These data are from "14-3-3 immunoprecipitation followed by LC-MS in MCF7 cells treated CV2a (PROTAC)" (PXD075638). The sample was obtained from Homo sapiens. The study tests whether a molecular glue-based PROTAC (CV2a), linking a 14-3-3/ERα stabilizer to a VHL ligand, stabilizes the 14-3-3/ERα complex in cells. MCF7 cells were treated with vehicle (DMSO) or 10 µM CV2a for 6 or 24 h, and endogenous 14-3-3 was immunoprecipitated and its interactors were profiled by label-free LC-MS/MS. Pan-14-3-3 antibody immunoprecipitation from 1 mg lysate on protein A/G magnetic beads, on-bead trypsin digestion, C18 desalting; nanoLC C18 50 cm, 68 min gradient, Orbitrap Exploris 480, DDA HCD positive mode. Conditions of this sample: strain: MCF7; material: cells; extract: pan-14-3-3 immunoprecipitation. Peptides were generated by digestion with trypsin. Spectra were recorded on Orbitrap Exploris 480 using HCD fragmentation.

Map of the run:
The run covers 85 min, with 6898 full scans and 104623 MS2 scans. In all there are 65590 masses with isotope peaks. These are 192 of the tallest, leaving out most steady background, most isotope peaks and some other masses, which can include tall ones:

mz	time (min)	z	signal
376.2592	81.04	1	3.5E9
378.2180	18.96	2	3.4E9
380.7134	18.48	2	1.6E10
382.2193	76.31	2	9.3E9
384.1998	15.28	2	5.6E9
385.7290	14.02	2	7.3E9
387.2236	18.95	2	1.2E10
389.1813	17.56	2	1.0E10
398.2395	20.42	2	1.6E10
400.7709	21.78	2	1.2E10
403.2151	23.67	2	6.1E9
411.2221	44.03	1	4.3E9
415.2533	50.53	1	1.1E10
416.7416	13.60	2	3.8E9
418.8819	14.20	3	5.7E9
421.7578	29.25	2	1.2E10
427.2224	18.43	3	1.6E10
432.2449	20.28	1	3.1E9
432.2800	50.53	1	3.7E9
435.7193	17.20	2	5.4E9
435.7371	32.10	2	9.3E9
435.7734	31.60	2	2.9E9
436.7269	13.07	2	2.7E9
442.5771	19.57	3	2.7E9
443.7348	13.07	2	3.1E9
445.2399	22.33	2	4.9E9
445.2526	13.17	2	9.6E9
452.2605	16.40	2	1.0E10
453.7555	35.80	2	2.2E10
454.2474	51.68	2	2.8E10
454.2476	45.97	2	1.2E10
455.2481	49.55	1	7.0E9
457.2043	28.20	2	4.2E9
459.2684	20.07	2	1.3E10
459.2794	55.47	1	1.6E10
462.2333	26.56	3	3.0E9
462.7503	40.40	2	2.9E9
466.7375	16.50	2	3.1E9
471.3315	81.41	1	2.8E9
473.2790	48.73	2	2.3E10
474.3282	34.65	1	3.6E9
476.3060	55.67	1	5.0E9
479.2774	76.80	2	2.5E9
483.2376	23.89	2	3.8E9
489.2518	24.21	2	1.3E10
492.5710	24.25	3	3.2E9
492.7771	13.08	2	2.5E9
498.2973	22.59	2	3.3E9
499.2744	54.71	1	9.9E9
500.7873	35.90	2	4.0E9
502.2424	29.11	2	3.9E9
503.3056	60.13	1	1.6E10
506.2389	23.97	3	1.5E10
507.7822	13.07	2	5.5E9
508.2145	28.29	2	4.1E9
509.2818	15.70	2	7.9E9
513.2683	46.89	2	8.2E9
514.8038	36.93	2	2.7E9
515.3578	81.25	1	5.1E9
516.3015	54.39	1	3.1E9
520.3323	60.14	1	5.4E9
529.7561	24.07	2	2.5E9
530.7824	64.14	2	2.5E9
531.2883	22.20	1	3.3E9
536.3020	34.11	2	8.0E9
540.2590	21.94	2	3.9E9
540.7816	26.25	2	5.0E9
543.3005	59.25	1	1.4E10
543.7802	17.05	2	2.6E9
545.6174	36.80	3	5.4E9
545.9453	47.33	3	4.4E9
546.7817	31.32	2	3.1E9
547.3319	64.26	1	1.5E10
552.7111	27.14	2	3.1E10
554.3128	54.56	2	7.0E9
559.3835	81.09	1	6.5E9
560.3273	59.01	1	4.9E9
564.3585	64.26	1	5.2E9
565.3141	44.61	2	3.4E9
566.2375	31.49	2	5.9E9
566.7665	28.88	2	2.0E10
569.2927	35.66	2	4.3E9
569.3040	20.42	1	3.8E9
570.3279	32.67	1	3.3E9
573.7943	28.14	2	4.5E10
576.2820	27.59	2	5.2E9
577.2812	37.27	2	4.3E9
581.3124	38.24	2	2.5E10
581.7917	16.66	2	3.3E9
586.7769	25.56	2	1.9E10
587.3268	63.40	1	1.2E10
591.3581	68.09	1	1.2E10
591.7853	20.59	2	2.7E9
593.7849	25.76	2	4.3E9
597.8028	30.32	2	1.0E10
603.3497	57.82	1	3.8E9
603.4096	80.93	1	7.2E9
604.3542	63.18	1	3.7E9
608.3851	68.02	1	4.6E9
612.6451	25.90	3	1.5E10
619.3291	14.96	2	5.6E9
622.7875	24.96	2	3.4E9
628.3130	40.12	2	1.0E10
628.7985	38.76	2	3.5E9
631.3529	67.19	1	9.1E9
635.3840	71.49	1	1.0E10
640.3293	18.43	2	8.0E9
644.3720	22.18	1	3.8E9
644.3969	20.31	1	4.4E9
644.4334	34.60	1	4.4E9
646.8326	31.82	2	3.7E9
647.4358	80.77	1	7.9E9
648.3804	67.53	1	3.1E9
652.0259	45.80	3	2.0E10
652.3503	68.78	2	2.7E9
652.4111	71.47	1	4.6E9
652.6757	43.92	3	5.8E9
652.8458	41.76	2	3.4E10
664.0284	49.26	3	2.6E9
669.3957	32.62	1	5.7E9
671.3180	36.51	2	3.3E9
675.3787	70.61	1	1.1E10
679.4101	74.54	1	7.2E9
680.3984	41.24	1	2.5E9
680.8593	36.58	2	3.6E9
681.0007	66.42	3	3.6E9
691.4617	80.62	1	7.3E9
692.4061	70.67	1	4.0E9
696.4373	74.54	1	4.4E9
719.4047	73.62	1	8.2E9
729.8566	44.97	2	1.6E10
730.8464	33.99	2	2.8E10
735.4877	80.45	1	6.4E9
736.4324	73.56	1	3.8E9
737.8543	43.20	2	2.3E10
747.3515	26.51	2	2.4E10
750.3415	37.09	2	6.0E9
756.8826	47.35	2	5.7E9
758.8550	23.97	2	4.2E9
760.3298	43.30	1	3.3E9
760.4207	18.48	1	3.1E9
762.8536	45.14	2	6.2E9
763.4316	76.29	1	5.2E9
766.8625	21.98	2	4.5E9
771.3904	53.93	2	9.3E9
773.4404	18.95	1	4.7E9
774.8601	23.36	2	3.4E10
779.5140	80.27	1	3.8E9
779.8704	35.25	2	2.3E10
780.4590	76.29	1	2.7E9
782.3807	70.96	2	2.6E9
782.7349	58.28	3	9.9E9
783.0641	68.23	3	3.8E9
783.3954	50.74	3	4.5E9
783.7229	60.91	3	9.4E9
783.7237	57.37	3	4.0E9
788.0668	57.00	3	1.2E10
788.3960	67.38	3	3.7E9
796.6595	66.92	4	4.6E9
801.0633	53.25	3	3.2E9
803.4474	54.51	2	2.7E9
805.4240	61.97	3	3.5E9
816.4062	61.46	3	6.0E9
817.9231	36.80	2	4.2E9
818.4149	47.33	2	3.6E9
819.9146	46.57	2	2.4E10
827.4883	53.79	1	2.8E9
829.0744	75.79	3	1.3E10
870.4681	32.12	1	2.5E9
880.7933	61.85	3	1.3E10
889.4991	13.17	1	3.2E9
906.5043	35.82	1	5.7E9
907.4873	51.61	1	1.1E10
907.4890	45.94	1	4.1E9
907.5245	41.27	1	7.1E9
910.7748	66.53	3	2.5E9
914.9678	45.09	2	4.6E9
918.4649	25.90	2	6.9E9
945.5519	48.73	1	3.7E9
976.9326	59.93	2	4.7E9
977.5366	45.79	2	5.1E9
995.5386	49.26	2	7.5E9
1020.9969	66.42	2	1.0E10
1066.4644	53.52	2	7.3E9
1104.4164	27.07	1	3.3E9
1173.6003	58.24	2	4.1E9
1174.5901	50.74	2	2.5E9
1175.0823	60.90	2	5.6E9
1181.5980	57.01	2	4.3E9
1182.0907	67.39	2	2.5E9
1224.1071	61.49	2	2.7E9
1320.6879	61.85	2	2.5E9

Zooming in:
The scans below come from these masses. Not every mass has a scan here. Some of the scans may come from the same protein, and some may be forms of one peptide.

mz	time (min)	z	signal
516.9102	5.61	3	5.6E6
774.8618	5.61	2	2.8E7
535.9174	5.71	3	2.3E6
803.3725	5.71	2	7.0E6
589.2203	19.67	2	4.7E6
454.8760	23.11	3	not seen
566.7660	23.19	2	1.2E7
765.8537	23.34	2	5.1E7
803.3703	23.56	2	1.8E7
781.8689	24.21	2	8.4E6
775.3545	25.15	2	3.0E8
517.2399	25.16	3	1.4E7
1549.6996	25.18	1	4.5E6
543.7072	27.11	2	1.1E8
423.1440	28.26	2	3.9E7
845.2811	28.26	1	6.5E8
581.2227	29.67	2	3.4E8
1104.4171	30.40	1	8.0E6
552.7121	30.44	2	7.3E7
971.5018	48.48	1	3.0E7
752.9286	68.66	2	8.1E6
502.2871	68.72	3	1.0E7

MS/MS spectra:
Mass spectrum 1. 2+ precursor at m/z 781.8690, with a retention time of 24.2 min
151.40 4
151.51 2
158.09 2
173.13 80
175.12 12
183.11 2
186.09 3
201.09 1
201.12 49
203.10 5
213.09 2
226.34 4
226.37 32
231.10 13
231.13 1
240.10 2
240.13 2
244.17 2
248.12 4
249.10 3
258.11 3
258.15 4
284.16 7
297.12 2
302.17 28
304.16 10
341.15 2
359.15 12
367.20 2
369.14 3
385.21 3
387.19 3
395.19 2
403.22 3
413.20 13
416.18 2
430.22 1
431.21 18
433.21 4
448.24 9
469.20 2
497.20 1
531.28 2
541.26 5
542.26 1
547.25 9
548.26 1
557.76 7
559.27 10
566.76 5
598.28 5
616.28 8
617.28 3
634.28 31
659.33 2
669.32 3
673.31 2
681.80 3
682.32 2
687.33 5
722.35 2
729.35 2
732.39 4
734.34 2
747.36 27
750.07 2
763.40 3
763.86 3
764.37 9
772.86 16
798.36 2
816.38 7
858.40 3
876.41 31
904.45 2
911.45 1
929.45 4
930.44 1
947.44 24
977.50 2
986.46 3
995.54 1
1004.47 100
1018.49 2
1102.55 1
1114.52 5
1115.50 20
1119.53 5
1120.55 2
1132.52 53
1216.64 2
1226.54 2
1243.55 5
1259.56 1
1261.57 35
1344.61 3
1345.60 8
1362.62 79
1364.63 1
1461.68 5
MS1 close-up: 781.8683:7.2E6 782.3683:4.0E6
Suggested sequence: no peptide assigned

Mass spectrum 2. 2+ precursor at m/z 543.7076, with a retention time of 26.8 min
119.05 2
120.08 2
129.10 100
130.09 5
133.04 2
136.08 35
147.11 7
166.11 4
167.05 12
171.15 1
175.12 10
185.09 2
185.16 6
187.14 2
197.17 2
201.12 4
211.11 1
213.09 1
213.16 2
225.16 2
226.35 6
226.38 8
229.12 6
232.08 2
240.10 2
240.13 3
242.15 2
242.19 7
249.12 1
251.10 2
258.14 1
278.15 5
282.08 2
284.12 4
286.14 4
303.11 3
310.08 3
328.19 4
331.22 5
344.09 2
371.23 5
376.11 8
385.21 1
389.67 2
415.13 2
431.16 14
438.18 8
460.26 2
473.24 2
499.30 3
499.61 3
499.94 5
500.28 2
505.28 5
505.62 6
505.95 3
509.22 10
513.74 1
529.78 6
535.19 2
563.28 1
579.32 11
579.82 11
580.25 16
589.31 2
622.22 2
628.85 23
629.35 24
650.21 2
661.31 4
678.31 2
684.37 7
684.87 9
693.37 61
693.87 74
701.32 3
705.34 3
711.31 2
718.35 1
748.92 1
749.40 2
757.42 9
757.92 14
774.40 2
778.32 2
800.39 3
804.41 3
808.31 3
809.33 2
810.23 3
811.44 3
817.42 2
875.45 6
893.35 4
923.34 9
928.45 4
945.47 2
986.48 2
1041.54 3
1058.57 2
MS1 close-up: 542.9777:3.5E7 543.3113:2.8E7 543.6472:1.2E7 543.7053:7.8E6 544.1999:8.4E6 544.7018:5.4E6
Suggested sequence: YDD(-h2o)MAAC(cam)MK (tentative, 50%); YD(-h2o)DMAAC(cam)MK (speculative, 25%)
Source protein: 14-3-3 protein zeta/delta (YWHAZ, P63104), if the peptide is right
Fragment annotation (top candidate): 129.10: y1-18, 136.08: Y immonium, 580.25: y5, 509.22: y4, 923.34: y8, 376.11: b3, 438.18: y3, 147.11: y1, 130.09: y1-17, 278.15: y2, 808.31: y7, 133.04: C(cam) immonium, 711.31: y6, 251.10: a2

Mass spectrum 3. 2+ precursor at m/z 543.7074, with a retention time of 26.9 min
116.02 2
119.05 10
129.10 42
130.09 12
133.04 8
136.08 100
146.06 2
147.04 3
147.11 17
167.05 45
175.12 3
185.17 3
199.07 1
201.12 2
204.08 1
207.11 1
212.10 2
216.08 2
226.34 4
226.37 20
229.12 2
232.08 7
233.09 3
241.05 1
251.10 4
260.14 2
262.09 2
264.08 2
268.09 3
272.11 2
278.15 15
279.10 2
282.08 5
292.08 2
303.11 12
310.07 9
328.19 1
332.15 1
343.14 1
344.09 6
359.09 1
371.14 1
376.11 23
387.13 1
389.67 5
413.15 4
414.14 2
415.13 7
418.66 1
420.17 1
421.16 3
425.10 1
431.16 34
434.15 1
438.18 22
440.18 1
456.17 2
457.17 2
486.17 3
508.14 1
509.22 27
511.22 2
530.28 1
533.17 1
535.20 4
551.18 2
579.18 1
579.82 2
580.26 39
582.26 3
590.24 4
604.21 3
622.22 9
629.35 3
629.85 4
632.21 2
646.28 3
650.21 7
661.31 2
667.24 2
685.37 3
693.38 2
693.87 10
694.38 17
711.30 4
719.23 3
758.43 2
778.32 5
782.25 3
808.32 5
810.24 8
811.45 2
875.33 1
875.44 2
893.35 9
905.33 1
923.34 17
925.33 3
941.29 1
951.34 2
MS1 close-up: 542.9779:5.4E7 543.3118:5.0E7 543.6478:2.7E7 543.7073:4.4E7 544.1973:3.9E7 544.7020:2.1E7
Suggested sequence: YDD(-h2o)MAAC(cam)MK (good, 90%)
Source protein: 14-3-3 protein zeta/delta (YWHAZ, P63104)
Fragment annotation: 136.08: Y immonium, 129.10: y1-18, 580.26: y5, 509.22: y4, 376.11: b3, 438.18: y3, 147.11: y1, 923.34: y8, 278.15: y2, 130.09: y1-17, 303.11: internal-AAC(cam), 133.04: C(cam) immonium, 232.08: internal-AC(cam), 415.13: internal-DD(-h2o)MA, 344.09: internal-DD(-h2o)M, 808.32: y7, 711.30: y6, 251.10: a2, 535.20: precursor-17(2+), 421.16: y3-17, 292.08: internal-C(cam)M, 264.08: internal-C(cam)M-28, 260.14: y2-18, 279.10: b2, 434.15: internal-MAAC(cam), 905.33: y8-18, 420.17: y3-18, 371.14: internal-D(-h2o)MAA, 204.08: internal-AC(cam)-28

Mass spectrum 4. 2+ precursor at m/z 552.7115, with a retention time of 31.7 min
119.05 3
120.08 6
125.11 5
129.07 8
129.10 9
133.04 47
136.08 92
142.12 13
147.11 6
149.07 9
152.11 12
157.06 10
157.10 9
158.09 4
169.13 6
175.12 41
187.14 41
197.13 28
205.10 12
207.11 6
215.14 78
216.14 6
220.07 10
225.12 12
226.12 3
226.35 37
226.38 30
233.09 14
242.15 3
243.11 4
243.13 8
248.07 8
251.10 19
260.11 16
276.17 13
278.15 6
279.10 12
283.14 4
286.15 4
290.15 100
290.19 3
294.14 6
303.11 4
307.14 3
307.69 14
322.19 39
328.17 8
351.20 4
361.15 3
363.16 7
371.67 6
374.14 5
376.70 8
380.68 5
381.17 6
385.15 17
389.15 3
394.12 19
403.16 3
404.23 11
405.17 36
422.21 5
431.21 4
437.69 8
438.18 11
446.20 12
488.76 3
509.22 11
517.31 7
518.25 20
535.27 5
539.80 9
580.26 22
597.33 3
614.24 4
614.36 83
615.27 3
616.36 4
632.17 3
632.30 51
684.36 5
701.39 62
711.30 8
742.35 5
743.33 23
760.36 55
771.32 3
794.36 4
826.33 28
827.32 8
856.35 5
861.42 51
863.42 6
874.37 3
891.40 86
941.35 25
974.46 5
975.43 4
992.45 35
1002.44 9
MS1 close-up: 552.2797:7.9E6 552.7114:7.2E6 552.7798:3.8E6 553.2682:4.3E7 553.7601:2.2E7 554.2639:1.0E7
Compared with scan 3, this peptide measures about 18.01 Da heavier. The peaks in common include scan 3's b2, y1, y2, y3, y4, y5 and y6. Moved by the same mass: that scan's b3 to 394.12, y7 to 826.33, y8 to 941.35.
Suggested sequence: YDDMAAC(cam)MK (firm, 99%)
Source protein: 14-3-3 protein zeta/delta (YWHAZ, P63104)
Fragment annotation: 136.08: Y immonium, 133.04: C(cam) immonium, 826.33: y7, 941.35: y8, 580.26: y5, 251.10: a2, 394.12: b3, 279.10: b2, 509.22: y4, 438.18: y3, 129.10: y1-18, 711.30: y6, 278.15: y2, 147.11: y1

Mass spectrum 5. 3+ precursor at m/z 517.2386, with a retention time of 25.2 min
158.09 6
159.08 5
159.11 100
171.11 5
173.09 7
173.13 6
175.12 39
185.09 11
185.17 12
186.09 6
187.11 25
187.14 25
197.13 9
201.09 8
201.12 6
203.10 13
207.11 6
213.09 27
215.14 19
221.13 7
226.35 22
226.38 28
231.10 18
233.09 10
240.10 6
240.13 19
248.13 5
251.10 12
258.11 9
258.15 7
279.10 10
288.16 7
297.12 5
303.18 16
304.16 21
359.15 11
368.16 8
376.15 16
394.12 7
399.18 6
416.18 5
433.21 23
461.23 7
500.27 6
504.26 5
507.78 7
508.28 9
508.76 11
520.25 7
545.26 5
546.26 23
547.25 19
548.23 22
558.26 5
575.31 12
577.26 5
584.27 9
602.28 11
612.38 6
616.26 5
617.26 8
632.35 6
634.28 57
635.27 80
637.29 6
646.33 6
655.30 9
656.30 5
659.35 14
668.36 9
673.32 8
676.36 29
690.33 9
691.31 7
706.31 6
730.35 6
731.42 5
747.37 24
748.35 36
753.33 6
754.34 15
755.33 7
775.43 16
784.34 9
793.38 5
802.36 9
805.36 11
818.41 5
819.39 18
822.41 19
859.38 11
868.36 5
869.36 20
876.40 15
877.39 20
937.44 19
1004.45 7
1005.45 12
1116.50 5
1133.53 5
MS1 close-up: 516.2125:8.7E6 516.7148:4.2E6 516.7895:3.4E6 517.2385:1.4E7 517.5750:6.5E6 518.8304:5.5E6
Suggested sequence: SVTEQGAELSN(deam)EER (good, 95%)
Source protein: 14-3-3 protein zeta/delta (YWHAZ, P63104)
Fragment annotation: 159.11: a2, 635.27: y5, 175.12: y1, 748.35: y6, 187.11: b2, 433.21: y3, 548.23: y4, 304.16: y2, 877.39: y7, 1005.45: y9, 859.38: y7-18, 602.28: b6, 802.36: b8, 258.11: internal-GAE, 584.27: b6-18, 784.34: b8-18, 655.30: b7-18, 617.26: y5-18, 673.32: b7, 288.16: b3, 240.10: internal-GAE-18, 399.18: b4-18, 158.09: y1-17, 730.35: y6-18, 656.30: b7-17, 558.26: y10-18(2+), 1133.53: y10, 545.26: b5, 416.18: y3-17

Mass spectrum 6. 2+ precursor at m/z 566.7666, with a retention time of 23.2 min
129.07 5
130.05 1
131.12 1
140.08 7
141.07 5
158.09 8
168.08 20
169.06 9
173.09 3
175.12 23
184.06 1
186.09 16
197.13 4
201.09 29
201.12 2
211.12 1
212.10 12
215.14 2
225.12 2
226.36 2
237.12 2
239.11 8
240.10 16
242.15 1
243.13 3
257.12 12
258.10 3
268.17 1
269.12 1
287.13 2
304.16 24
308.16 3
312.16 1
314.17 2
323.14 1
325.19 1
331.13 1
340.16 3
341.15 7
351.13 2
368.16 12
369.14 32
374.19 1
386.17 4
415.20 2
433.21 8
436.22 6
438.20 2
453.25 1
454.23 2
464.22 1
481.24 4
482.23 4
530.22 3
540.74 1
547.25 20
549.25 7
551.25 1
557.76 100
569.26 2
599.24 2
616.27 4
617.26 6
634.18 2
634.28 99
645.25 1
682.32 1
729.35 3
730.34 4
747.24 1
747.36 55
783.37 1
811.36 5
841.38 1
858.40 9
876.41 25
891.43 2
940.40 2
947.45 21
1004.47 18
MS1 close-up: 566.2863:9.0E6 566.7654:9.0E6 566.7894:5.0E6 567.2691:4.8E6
Compared with scan 5, this peptide measures about 417.18 Da lighter. Recurring here: scan 5's y1, y2 and y3.
Suggested sequence: QGAELSNEER (firm, 99%)
Source protein: 14-3-3 protein zeta/delta (YWHAZ, P63104) (or a close relative)
Fragment annotation: 557.76: precursor-18(2+), 634.28: y5, 747.36: y6, 369.14: b4-17, 201.09: internal-AE, 876.41: y7, 304.16: y2, 175.12: y1, 947.45: y8, 547.25: y4, 168.08: b2-18, 1004.47: y9, 240.10: b3-17, 186.09: b2, 257.12: b3, 368.16: b4-18, 169.06: b2-17, 858.40: y7-18, 158.09: a2, 239.11: b3-18, 433.21: y3, 617.26: y5-17, 129.07: internal-GA, 811.36: b8-18, 386.17: b4, 616.27: y5-18, 481.24: b5-18, 730.34: y6-17, 482.23: b5-17, 530.22: y4-17, 729.35: y6-18, 173.09: internal-AE-28, 243.13: internal-EL, 215.14: internal-EL-28, 940.40: b9-18, 314.17: internal-AEL, 287.13: y2-17, 225.12: internal-EL-18, 569.26: b6-17, 415.20: y3-18, 682.32: b7-18, 374.19: y6(2+), 331.13: internal-SNE

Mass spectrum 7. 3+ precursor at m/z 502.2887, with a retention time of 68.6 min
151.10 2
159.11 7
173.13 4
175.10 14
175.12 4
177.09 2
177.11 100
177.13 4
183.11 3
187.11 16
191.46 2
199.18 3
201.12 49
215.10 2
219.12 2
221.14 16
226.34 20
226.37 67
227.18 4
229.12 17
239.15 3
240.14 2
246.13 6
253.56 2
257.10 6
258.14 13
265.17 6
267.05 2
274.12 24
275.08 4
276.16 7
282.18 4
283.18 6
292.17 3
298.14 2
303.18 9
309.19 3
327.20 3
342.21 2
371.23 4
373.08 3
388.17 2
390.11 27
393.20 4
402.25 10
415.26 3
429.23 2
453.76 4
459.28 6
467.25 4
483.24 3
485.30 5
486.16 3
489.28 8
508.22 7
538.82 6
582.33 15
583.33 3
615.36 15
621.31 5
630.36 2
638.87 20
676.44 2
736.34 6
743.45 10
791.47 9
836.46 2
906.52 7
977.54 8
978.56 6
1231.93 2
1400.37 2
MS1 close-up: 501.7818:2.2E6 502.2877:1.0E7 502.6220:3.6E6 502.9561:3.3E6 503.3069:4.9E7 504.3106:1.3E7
Suggested sequence: N(deam)LLSVAYKNVVGAR (firm, 98%)
Source protein: 14-3-3 protein zeta/delta (YWHAZ, P63104) (or a close relative)
Fragment annotation: 201.12: a2, 638.87: y12(2+), 229.12: b2, 615.36: y6, 582.33: y11(2+), 258.14: internal-SVA, 743.45: y7, 402.25: y4, 303.18: y3, 977.54: y9, 489.28: y9(2+), 906.52: y8, 538.82: y10(2+), 175.12: y1, 371.23: internal-LSVA, 453.76: y8(2+), 327.20: internal-VVGA, 429.23: b4, 630.36: b12(2+), 240.14: internal-SVA-18, 342.21: b3

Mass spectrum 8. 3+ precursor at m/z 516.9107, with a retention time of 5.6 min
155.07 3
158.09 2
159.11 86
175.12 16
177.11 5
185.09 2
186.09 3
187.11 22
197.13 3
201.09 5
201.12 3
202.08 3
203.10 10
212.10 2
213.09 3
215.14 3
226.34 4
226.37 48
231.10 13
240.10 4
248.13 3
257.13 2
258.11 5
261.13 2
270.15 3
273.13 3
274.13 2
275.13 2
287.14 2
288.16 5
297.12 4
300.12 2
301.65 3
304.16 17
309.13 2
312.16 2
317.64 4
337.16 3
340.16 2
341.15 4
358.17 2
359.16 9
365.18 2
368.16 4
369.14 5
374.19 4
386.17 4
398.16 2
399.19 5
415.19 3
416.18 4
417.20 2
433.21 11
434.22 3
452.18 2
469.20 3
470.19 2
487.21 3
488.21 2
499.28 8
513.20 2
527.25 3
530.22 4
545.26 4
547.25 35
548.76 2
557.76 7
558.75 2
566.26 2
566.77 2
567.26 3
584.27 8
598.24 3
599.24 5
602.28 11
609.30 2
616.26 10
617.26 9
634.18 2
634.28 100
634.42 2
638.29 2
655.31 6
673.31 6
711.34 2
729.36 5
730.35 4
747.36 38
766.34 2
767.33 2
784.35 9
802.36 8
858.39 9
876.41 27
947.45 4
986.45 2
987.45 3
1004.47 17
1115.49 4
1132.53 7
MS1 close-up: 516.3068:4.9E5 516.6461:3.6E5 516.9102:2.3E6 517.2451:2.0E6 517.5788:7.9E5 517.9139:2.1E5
Relative to scan 5, the neutral mass is about 0.98 Da lighter. Recurring here: that scan's b3, b5, b6, b7, b8, y1, y2 and y3. Moved by the same mass: scan 5's y4 to 547.25, y5 to 634.28, y6 to 747.36, y7 to 876.41, y9 to 1004.47.
Suggested sequence: SVTEQGAELSNEER (firm, 99%)
Source protein: 14-3-3 protein zeta/delta (YWHAZ, P63104)
Fragment annotation: 634.28: y5, 159.11: a2, 747.36: y6, 547.25: y4, 876.41: y7, 187.11: b2, 1004.47: y9, 304.16: y2, 175.12: y1, 231.10: internal-TE, 433.21: y3, 602.28: b6, 203.10: internal-TE-28, 359.16: internal-TEQ, 617.26: y5-17, 858.39: y7-18, 784.35: b8-18, 584.27: b6-18, 802.36: b8, 557.76: y10-18(2+), 1132.53: y10, 673.31: b7, 655.31: b7-18, 258.11: internal-EQ, 729.36: y6-18, 399.19: b4-18, 201.09: internal-AE, 288.16: b3, 341.15: internal-TEQ-18, 545.26: b5, 416.18: y3-17, 530.22: y4-17, 1115.49: y10-17, 386.17: internal-EQGA, 240.10: internal-EQ-18, 947.45: y8, 317.64: y5(2+), 374.19: y6(2+), 201.12: internal-VT, 527.25: b5-18, 202.08: internal-SN, 270.15: b3-18, 186.09: internal-QG, 213.09: internal-TE-18, 415.19: y3-18, 986.45: y9-18, 158.09: y1-17, 417.20: b4, 566.77: y10(2+), 257.13: internal-QGA, 274.13: y4(2+), 309.13: y5-17(2+), 287.14: y2-17

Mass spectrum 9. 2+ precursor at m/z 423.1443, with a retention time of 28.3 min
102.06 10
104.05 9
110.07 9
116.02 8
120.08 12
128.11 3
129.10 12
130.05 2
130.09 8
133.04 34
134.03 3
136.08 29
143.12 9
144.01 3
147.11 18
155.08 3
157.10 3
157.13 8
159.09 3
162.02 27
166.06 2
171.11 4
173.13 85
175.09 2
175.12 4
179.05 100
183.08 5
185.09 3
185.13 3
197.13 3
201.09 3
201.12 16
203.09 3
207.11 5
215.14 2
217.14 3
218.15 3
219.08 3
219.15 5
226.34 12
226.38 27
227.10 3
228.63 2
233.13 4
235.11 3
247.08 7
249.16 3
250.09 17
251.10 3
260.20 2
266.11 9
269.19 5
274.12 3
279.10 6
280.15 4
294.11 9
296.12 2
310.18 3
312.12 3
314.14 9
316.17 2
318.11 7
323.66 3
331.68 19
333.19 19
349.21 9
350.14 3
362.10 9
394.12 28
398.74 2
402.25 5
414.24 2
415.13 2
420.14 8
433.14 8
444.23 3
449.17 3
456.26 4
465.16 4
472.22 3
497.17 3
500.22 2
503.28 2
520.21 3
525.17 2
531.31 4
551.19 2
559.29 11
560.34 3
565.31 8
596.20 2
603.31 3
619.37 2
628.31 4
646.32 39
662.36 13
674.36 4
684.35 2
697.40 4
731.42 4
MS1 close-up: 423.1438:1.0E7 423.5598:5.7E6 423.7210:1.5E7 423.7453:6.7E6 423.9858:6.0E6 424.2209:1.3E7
Relative to scan 4, this peptide measures about 259.13 Da lighter. The peaks in common include that scan's b2 and b3. Shifted by that mass: scan 4's y3 to 179.05 (y1 here), y4 to 250.09 (y2 here).
Suggested sequence: YDDMAAC(cam) (good, 90%)
Source protein: 14-3-3 protein zeta/delta (YWHAZ, P63104)
Fragment annotation: 179.05: y1, 133.04: C(cam) immonium, 136.08: Y immonium, 394.12: b3, 250.09: y2, 104.05: M immonium, 362.10: internal-DDM, 433.14: internal-DDMA, 318.11: internal-DMA, 279.10: b2, 274.12: internal-MAA, 251.10: a2, 497.17: a4, 596.20: b5, 525.17: b4

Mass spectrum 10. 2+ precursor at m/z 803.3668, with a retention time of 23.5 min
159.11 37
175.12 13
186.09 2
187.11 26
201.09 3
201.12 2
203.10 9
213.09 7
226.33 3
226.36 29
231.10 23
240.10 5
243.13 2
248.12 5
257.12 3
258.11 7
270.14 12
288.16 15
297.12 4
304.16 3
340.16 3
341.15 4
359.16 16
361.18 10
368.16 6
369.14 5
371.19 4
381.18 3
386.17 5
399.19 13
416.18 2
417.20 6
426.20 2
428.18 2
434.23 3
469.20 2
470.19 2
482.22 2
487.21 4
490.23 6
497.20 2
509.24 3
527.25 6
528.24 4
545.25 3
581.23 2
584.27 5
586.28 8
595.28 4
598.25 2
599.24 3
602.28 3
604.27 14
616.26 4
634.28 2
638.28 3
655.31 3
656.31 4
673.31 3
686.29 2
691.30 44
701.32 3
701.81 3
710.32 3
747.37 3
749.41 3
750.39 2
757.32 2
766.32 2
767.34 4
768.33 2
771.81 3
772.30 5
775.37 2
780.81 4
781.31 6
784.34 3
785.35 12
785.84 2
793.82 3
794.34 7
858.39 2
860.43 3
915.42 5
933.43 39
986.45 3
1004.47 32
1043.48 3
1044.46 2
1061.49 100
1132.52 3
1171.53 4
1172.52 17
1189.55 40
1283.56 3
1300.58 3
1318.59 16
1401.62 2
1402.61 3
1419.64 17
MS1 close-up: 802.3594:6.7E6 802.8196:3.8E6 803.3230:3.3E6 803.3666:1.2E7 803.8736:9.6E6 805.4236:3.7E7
Suggested sequence: unknown

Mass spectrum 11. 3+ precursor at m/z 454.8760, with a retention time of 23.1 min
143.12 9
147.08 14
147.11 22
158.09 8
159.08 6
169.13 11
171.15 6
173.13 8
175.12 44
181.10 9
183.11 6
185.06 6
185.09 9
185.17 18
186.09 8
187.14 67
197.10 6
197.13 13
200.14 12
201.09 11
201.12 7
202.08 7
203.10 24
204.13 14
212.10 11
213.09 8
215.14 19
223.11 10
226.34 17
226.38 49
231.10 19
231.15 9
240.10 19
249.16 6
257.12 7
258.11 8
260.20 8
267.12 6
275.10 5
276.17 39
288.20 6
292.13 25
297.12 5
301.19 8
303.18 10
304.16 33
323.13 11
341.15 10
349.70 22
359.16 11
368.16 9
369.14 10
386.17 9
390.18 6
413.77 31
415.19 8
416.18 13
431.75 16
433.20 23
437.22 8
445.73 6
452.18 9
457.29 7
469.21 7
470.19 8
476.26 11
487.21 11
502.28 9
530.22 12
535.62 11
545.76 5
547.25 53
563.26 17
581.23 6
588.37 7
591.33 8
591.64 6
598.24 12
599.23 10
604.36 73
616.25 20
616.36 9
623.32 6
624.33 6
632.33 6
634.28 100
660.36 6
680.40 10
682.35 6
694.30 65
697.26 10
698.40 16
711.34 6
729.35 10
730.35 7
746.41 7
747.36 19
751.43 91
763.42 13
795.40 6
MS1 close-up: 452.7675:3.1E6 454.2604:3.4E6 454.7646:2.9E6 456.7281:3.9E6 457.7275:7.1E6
Against scan 8, this peptide measures about 186.10 Da lighter. The peaks in common include scan 8's y1, y2, y3, y4, y5 and y6. Shifted by that mass: that scan's b4 to 231.10 (b2 here), b5 to 359.16 (b3 here), b6 to 416.18 (b4 here), b7 to 487.21 (b5 here).
Suggested sequence: TEQGAELSNEER (firm, 99%)
Source protein: 14-3-3 protein zeta/delta (YWHAZ, P63104) (or a close relative)
Fragment annotation: 634.28: y5, 547.25: y4, 175.12: y1, 304.16: y2, 203.10: a2, 433.20: y3, 231.10: b2, 240.10: internal-GAE-18, 747.36: y6, 416.18: b4, 530.22: y4-17, 598.24: b6-18, 487.21: b5, 359.16: b3, 341.15: b3-18, 599.23: b6-17, 386.17: internal-EQGA, 258.11: internal-GAE, 213.09: b2-18, 415.19: y3-18, 158.09: y1-17, 470.19: b5-17, 257.12: internal-QGA, 469.21: b5-18

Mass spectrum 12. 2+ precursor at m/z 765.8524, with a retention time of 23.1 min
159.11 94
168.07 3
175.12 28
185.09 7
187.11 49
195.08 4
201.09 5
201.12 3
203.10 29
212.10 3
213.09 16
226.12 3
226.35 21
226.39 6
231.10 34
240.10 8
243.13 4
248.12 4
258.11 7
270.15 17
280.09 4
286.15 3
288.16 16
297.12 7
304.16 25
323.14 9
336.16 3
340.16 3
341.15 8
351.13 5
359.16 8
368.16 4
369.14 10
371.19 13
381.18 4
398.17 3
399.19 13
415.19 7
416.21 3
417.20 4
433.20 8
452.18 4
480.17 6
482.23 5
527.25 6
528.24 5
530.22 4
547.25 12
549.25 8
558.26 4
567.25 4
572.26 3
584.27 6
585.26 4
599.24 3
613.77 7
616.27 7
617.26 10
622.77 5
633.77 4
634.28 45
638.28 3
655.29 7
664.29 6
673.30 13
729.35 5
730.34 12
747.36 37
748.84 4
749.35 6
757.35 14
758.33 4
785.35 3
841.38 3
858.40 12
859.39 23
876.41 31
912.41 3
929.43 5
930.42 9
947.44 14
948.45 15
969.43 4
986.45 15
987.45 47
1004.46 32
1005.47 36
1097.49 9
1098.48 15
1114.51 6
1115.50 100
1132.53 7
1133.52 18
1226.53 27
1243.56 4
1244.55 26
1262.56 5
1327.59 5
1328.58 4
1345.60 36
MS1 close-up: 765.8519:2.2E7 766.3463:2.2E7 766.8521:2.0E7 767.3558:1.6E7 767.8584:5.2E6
Against scan 8, the neutral mass is about 18.02 Da lighter. Shared peaks include scan 8's y3, y4, y5, y6, y7, y8, y9 and y10. Moved by the same mass: that scan's b5 to 527.25, b6 to 584.27.
Suggested sequence: SVTE(-h2o)QGAELSNEER (good, 90%)
Source protein: 14-3-3 protein zeta/delta (YWHAZ, P63104)
Fragment annotation: 1115.50: y10-17, 159.11: a2, 187.11: b2, 634.28: y5, 747.36: y6, 1005.47: y9 M+1, 1004.46: y9, 876.41: y7, 175.12: y1, 1226.53: y11-17, 304.16: y2, 270.15: b3-18, 288.16: b3, 213.09: internal-TE(-h2o), 986.45: y9-18, 948.45: y8 M+1, 757.35: precursor-17(2+), 947.44: y8, 399.19: b4, 371.19: a4, 547.25: y4, 730.34: y6-17, 858.40: y7-18, 617.26: y5-17, 930.42: y8-17, 323.14: internal-TE(-h2o)Q-18, 433.20: y3, 341.15: internal-TE(-h2o)Q, 240.10: internal-E(-h2o)Q, 1132.53: y10, 613.77: y11-17(2+), 415.19: y3-18, 258.11: internal-GAE, 297.12: internal-E(-h2o)QG, 185.09: internal-TE(-h2o)-28, 616.27: y5-18, 664.29: y12-17(2+), 584.27: b6, 527.25: b5, 1114.51: y10-18, 201.09: internal-AE, 929.43: y8-18, 729.35: y6-18, 243.13: internal-EL, 368.16: internal-E(-h2o)QGA, 1243.56: y11, 195.08: internal-TE(-h2o)-18, 530.22: y4-17, 201.12: internal-VT, 398.17: internal-TE(-h2o)QG, 212.10: internal-E(-h2o)Q-28, 638.28: b7-17, 286.15: y2-18

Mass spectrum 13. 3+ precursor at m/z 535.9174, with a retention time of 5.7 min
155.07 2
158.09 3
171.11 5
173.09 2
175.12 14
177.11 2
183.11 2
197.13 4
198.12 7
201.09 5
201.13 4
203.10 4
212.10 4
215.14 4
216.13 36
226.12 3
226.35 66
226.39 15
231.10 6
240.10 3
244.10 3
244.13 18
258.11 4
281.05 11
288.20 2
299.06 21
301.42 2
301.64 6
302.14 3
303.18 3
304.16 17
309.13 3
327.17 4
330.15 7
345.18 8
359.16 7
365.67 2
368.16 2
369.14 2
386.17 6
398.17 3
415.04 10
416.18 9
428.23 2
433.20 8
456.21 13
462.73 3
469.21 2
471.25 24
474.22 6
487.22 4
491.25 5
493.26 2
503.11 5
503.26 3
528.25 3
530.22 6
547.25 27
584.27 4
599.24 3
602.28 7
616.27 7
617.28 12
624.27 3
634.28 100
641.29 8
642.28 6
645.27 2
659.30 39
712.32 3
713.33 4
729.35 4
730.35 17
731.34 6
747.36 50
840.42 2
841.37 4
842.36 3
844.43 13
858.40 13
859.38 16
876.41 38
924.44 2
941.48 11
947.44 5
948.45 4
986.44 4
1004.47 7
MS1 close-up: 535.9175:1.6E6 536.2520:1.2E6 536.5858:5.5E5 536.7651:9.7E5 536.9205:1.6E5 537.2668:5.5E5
Against scan 8, the neutral mass is about 57.02 Da heavier. Shared peaks include that scan's y2, y3, y4, y5, y6, y7, y8 and y9. Moved by the same mass: scan 8's b2 to 244.13, b3 to 345.18, b4 to 474.22, b5 to 602.28, b6 to 659.30.
Suggested sequence: (cam)-SVTEQGAELSNEER (good, 90%)
Source protein: 14-3-3 protein zeta/delta (YWHAZ, P63104)
Fragment annotation: 634.28: y5, 747.36: y6, 659.30: b6, 876.41: y7, 216.13: a2, 547.25: y4, 244.13: b2, 304.16: y2, 859.38: b8, 175.12: y1, 858.40: y7-18, 456.21: b4-18, 416.18: y3-17, 345.18: b3, 433.20: y3, 641.29: b6-18, 616.27: y5-18, 602.28: b5, 1004.47: y9, 359.16: internal-TEQ, 386.17: internal-EQGA, 731.34: y13(2+), 231.10: internal-TE, 474.22: b4, 530.22: y4-17, 947.44: y8, 201.09: internal-AE, 327.17: b3-18, 258.11: internal-EQ, 584.27: b5-18, 203.10: internal-TE-28, 201.13: internal-VT, 841.37: b8-18, 729.35: y6-18, 309.13: y5-17(2+), 712.32: b7-18, 240.10: internal-EQ-18, 842.36: b8-17, 226.12: b2-18, 158.09: y1-17, 173.09: internal-AE-28, 365.67: y6-17(2+), 183.11: internal-VT-18

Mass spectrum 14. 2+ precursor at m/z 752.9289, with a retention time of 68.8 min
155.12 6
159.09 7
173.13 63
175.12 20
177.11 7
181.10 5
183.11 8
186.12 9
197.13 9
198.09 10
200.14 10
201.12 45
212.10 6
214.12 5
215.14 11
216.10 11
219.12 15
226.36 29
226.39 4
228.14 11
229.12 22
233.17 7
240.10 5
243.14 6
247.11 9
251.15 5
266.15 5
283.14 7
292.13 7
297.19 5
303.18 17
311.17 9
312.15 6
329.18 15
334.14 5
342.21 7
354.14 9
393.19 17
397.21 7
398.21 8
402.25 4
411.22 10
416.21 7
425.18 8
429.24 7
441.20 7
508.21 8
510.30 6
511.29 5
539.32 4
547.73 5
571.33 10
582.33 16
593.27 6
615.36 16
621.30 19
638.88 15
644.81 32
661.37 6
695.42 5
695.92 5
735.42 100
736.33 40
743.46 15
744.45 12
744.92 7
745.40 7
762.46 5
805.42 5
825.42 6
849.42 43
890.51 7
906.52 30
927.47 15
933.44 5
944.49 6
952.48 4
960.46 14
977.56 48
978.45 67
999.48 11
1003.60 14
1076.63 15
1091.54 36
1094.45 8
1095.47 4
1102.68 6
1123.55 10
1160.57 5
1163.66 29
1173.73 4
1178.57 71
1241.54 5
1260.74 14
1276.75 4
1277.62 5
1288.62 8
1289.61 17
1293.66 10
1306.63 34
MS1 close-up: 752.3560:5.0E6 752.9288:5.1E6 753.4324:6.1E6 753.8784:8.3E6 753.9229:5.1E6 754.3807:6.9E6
The same neutral mass as scan 7, in a different charge state and at about the same time. Shared peaks include that scan's y3, y4, y6, y7, y8, y9, y11(2+) and y12(2+).
Suggested sequence: N(deam)LLSVAYKNVVGAR (firm, 99%)
Source protein: 14-3-3 protein zeta/delta (YWHAZ, P63104) (or a close relative)
Fragment annotation: 977.56: y9, 201.12: a2, 906.52: y8, 1163.66: y11, 229.12: b2, 175.12: y1, 303.18: y3, 615.36: y6, 582.33: y11(2+), 743.46: y7, 638.88: y12(2+), 1076.63: y10, 228.14: internal-VGA, 411.22: b4-18, 342.21: b3, 890.51: b8, 429.24: b4, 510.30: b5-18, 695.92: y13(2+) M+1, 695.42: y13(2+), 1276.75: y12, 402.25: y4

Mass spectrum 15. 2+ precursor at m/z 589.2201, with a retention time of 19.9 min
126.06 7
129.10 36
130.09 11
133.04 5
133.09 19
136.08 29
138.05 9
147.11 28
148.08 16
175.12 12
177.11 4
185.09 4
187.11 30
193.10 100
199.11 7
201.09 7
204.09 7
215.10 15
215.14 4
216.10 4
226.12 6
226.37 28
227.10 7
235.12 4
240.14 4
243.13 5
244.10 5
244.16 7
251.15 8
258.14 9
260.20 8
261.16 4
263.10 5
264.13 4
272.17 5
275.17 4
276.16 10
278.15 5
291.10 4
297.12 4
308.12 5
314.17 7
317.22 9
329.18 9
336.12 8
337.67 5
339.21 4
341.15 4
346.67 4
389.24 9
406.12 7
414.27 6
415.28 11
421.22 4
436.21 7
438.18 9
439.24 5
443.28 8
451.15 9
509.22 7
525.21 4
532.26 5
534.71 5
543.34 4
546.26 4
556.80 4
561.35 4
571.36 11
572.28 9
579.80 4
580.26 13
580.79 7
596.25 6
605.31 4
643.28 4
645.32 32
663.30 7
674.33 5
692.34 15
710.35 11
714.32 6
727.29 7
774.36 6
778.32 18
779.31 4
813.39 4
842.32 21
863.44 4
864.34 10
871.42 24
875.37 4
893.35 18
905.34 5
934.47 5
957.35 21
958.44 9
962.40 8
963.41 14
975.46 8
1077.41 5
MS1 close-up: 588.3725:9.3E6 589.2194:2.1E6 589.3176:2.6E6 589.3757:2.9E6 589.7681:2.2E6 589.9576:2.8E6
Relative to scan 4, the neutral mass is about 73.02 Da heavier. Shared peaks include scan 4's y1, y2, y3, y4 and y5.
Suggested sequence: (cam)-YDDM(ox)AAC(cam)MK (good, 85%)
Source protein: 14-3-3 protein zeta/delta (YWHAZ, P63104)
Fragment annotation: 193.10: a1, 129.10: y1-18, 136.08: Y immonium, 147.11: y1, 842.32: y7, 957.35: y8, 893.35: y8-64, 778.32: y7-64, 580.26: y5, 130.09: y1-17, 451.15: b3, 438.18: y3, 336.12: b2, 509.22: y4, 727.29: y6, 308.12: a2, 278.15: y2, 133.04: C(cam) immonium

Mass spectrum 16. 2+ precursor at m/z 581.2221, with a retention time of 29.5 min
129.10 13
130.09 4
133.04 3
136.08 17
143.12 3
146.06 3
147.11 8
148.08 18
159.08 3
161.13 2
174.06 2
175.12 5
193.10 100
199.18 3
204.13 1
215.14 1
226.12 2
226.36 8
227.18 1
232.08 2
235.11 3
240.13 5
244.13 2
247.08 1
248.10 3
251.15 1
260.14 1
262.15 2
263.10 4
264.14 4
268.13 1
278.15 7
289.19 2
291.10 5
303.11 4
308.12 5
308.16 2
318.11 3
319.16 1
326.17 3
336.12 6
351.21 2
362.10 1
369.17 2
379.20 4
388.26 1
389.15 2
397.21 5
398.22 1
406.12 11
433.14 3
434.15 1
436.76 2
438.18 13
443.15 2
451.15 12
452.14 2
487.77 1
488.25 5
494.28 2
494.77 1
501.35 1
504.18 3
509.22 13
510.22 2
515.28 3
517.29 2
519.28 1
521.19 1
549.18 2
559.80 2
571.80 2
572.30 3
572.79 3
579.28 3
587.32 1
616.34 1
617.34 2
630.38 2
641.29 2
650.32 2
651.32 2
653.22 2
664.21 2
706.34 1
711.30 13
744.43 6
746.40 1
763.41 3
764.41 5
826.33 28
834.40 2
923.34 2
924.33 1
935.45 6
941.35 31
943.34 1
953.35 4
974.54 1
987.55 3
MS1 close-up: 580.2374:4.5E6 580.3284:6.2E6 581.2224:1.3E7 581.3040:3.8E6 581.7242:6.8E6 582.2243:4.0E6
Compared with scan 4, this peptide measures about 57.02 Da heavier. Shared peaks include that scan's y1, y2, y3, y4, y6, y7 and y8. Moved by the same mass: that scan's b2 to 336.12, b3 to 451.15.
Suggested sequence: (cam)-YDDMAAC(cam)MK (fair, 80%)
Source protein: 14-3-3 protein zeta/delta (YWHAZ, P63104), if the peptide is right
Fragment annotation: 193.10: a1, 941.35: y8, 826.33: y7, 136.08: Y immonium, 711.30: y6, 129.10: y1-18, 509.22: y4, 438.18: y3, 451.15: b3, 147.11: y1, 278.15: y2, 336.12: b2, 308.12: a2, 130.09: y1-17, 303.11: internal-AAC(cam), 318.11: b2-18, 433.14: b3-18, 133.04: C(cam) immonium, 389.15: internal-DMAA, 923.34: y8-18, 232.08: internal-AC(cam), 653.22: b5, 434.15: internal-MAAC(cam), 362.10: internal-DDM, 924.33: y8-17, 260.14: y2-18, 247.08: internal-DM

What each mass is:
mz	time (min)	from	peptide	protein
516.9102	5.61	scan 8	SVTEQGAELSNEER	YWHAZ
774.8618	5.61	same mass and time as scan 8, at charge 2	SVTEQGAELSNEER	YWHAZ
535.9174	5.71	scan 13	(cam)-SVTEQGAELSNEER	YWHAZ
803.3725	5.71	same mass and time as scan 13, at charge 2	(cam)-SVTEQGAELSNEER	YWHAZ
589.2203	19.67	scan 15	(cam)-YDDM(ox)AAC(cam)MK	YWHAZ
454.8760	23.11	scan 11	TEQGAELSNEER	YWHAZ (or a close relative)
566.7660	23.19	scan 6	QGAELSNEER	YWHAZ (or a close relative)
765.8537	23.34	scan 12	SVTE(-h2o)QGAELSNEER	YWHAZ
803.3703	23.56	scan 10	unlabelled	-
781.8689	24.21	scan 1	unlabelled	-
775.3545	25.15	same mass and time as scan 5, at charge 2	SVTEQGAELSN(deam)EER	YWHAZ
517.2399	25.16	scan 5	SVTEQGAELSN(deam)EER	YWHAZ
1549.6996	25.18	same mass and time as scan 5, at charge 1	SVTEQGAELSN(deam)EER	YWHAZ
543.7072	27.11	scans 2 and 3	YDD(-h2o)MAAC(cam)MK	YWHAZ
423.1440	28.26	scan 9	YDDMAAC(cam)	YWHAZ
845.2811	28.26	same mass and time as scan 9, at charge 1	YDDMAAC(cam)	YWHAZ
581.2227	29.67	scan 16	(cam)-YDDMAAC(cam)MK (uncertain)	YWHAZ, if the peptide is right
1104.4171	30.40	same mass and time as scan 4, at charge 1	YDDMAAC(cam)MK	YWHAZ
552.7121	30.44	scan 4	YDDMAAC(cam)MK	YWHAZ
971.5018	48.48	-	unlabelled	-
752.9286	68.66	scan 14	N(deam)LLSVAYKNVVGAR	YWHAZ (or a close relative)
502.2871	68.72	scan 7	N(deam)LLSVAYKNVVGAR	YWHAZ (or a close relative)

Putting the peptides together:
- Scans 3, 4, 5, 6, 7, 8, 9, 11, 12, 13, 14 and 15: 6 peptides of 14-3-3 protein zeta/delta (YWHAZ, P63104). These scans cover residues 19-55 of its 245 residues. 3 of the peptides could also come from a close relative. Scans 2 and 16 may belong here too.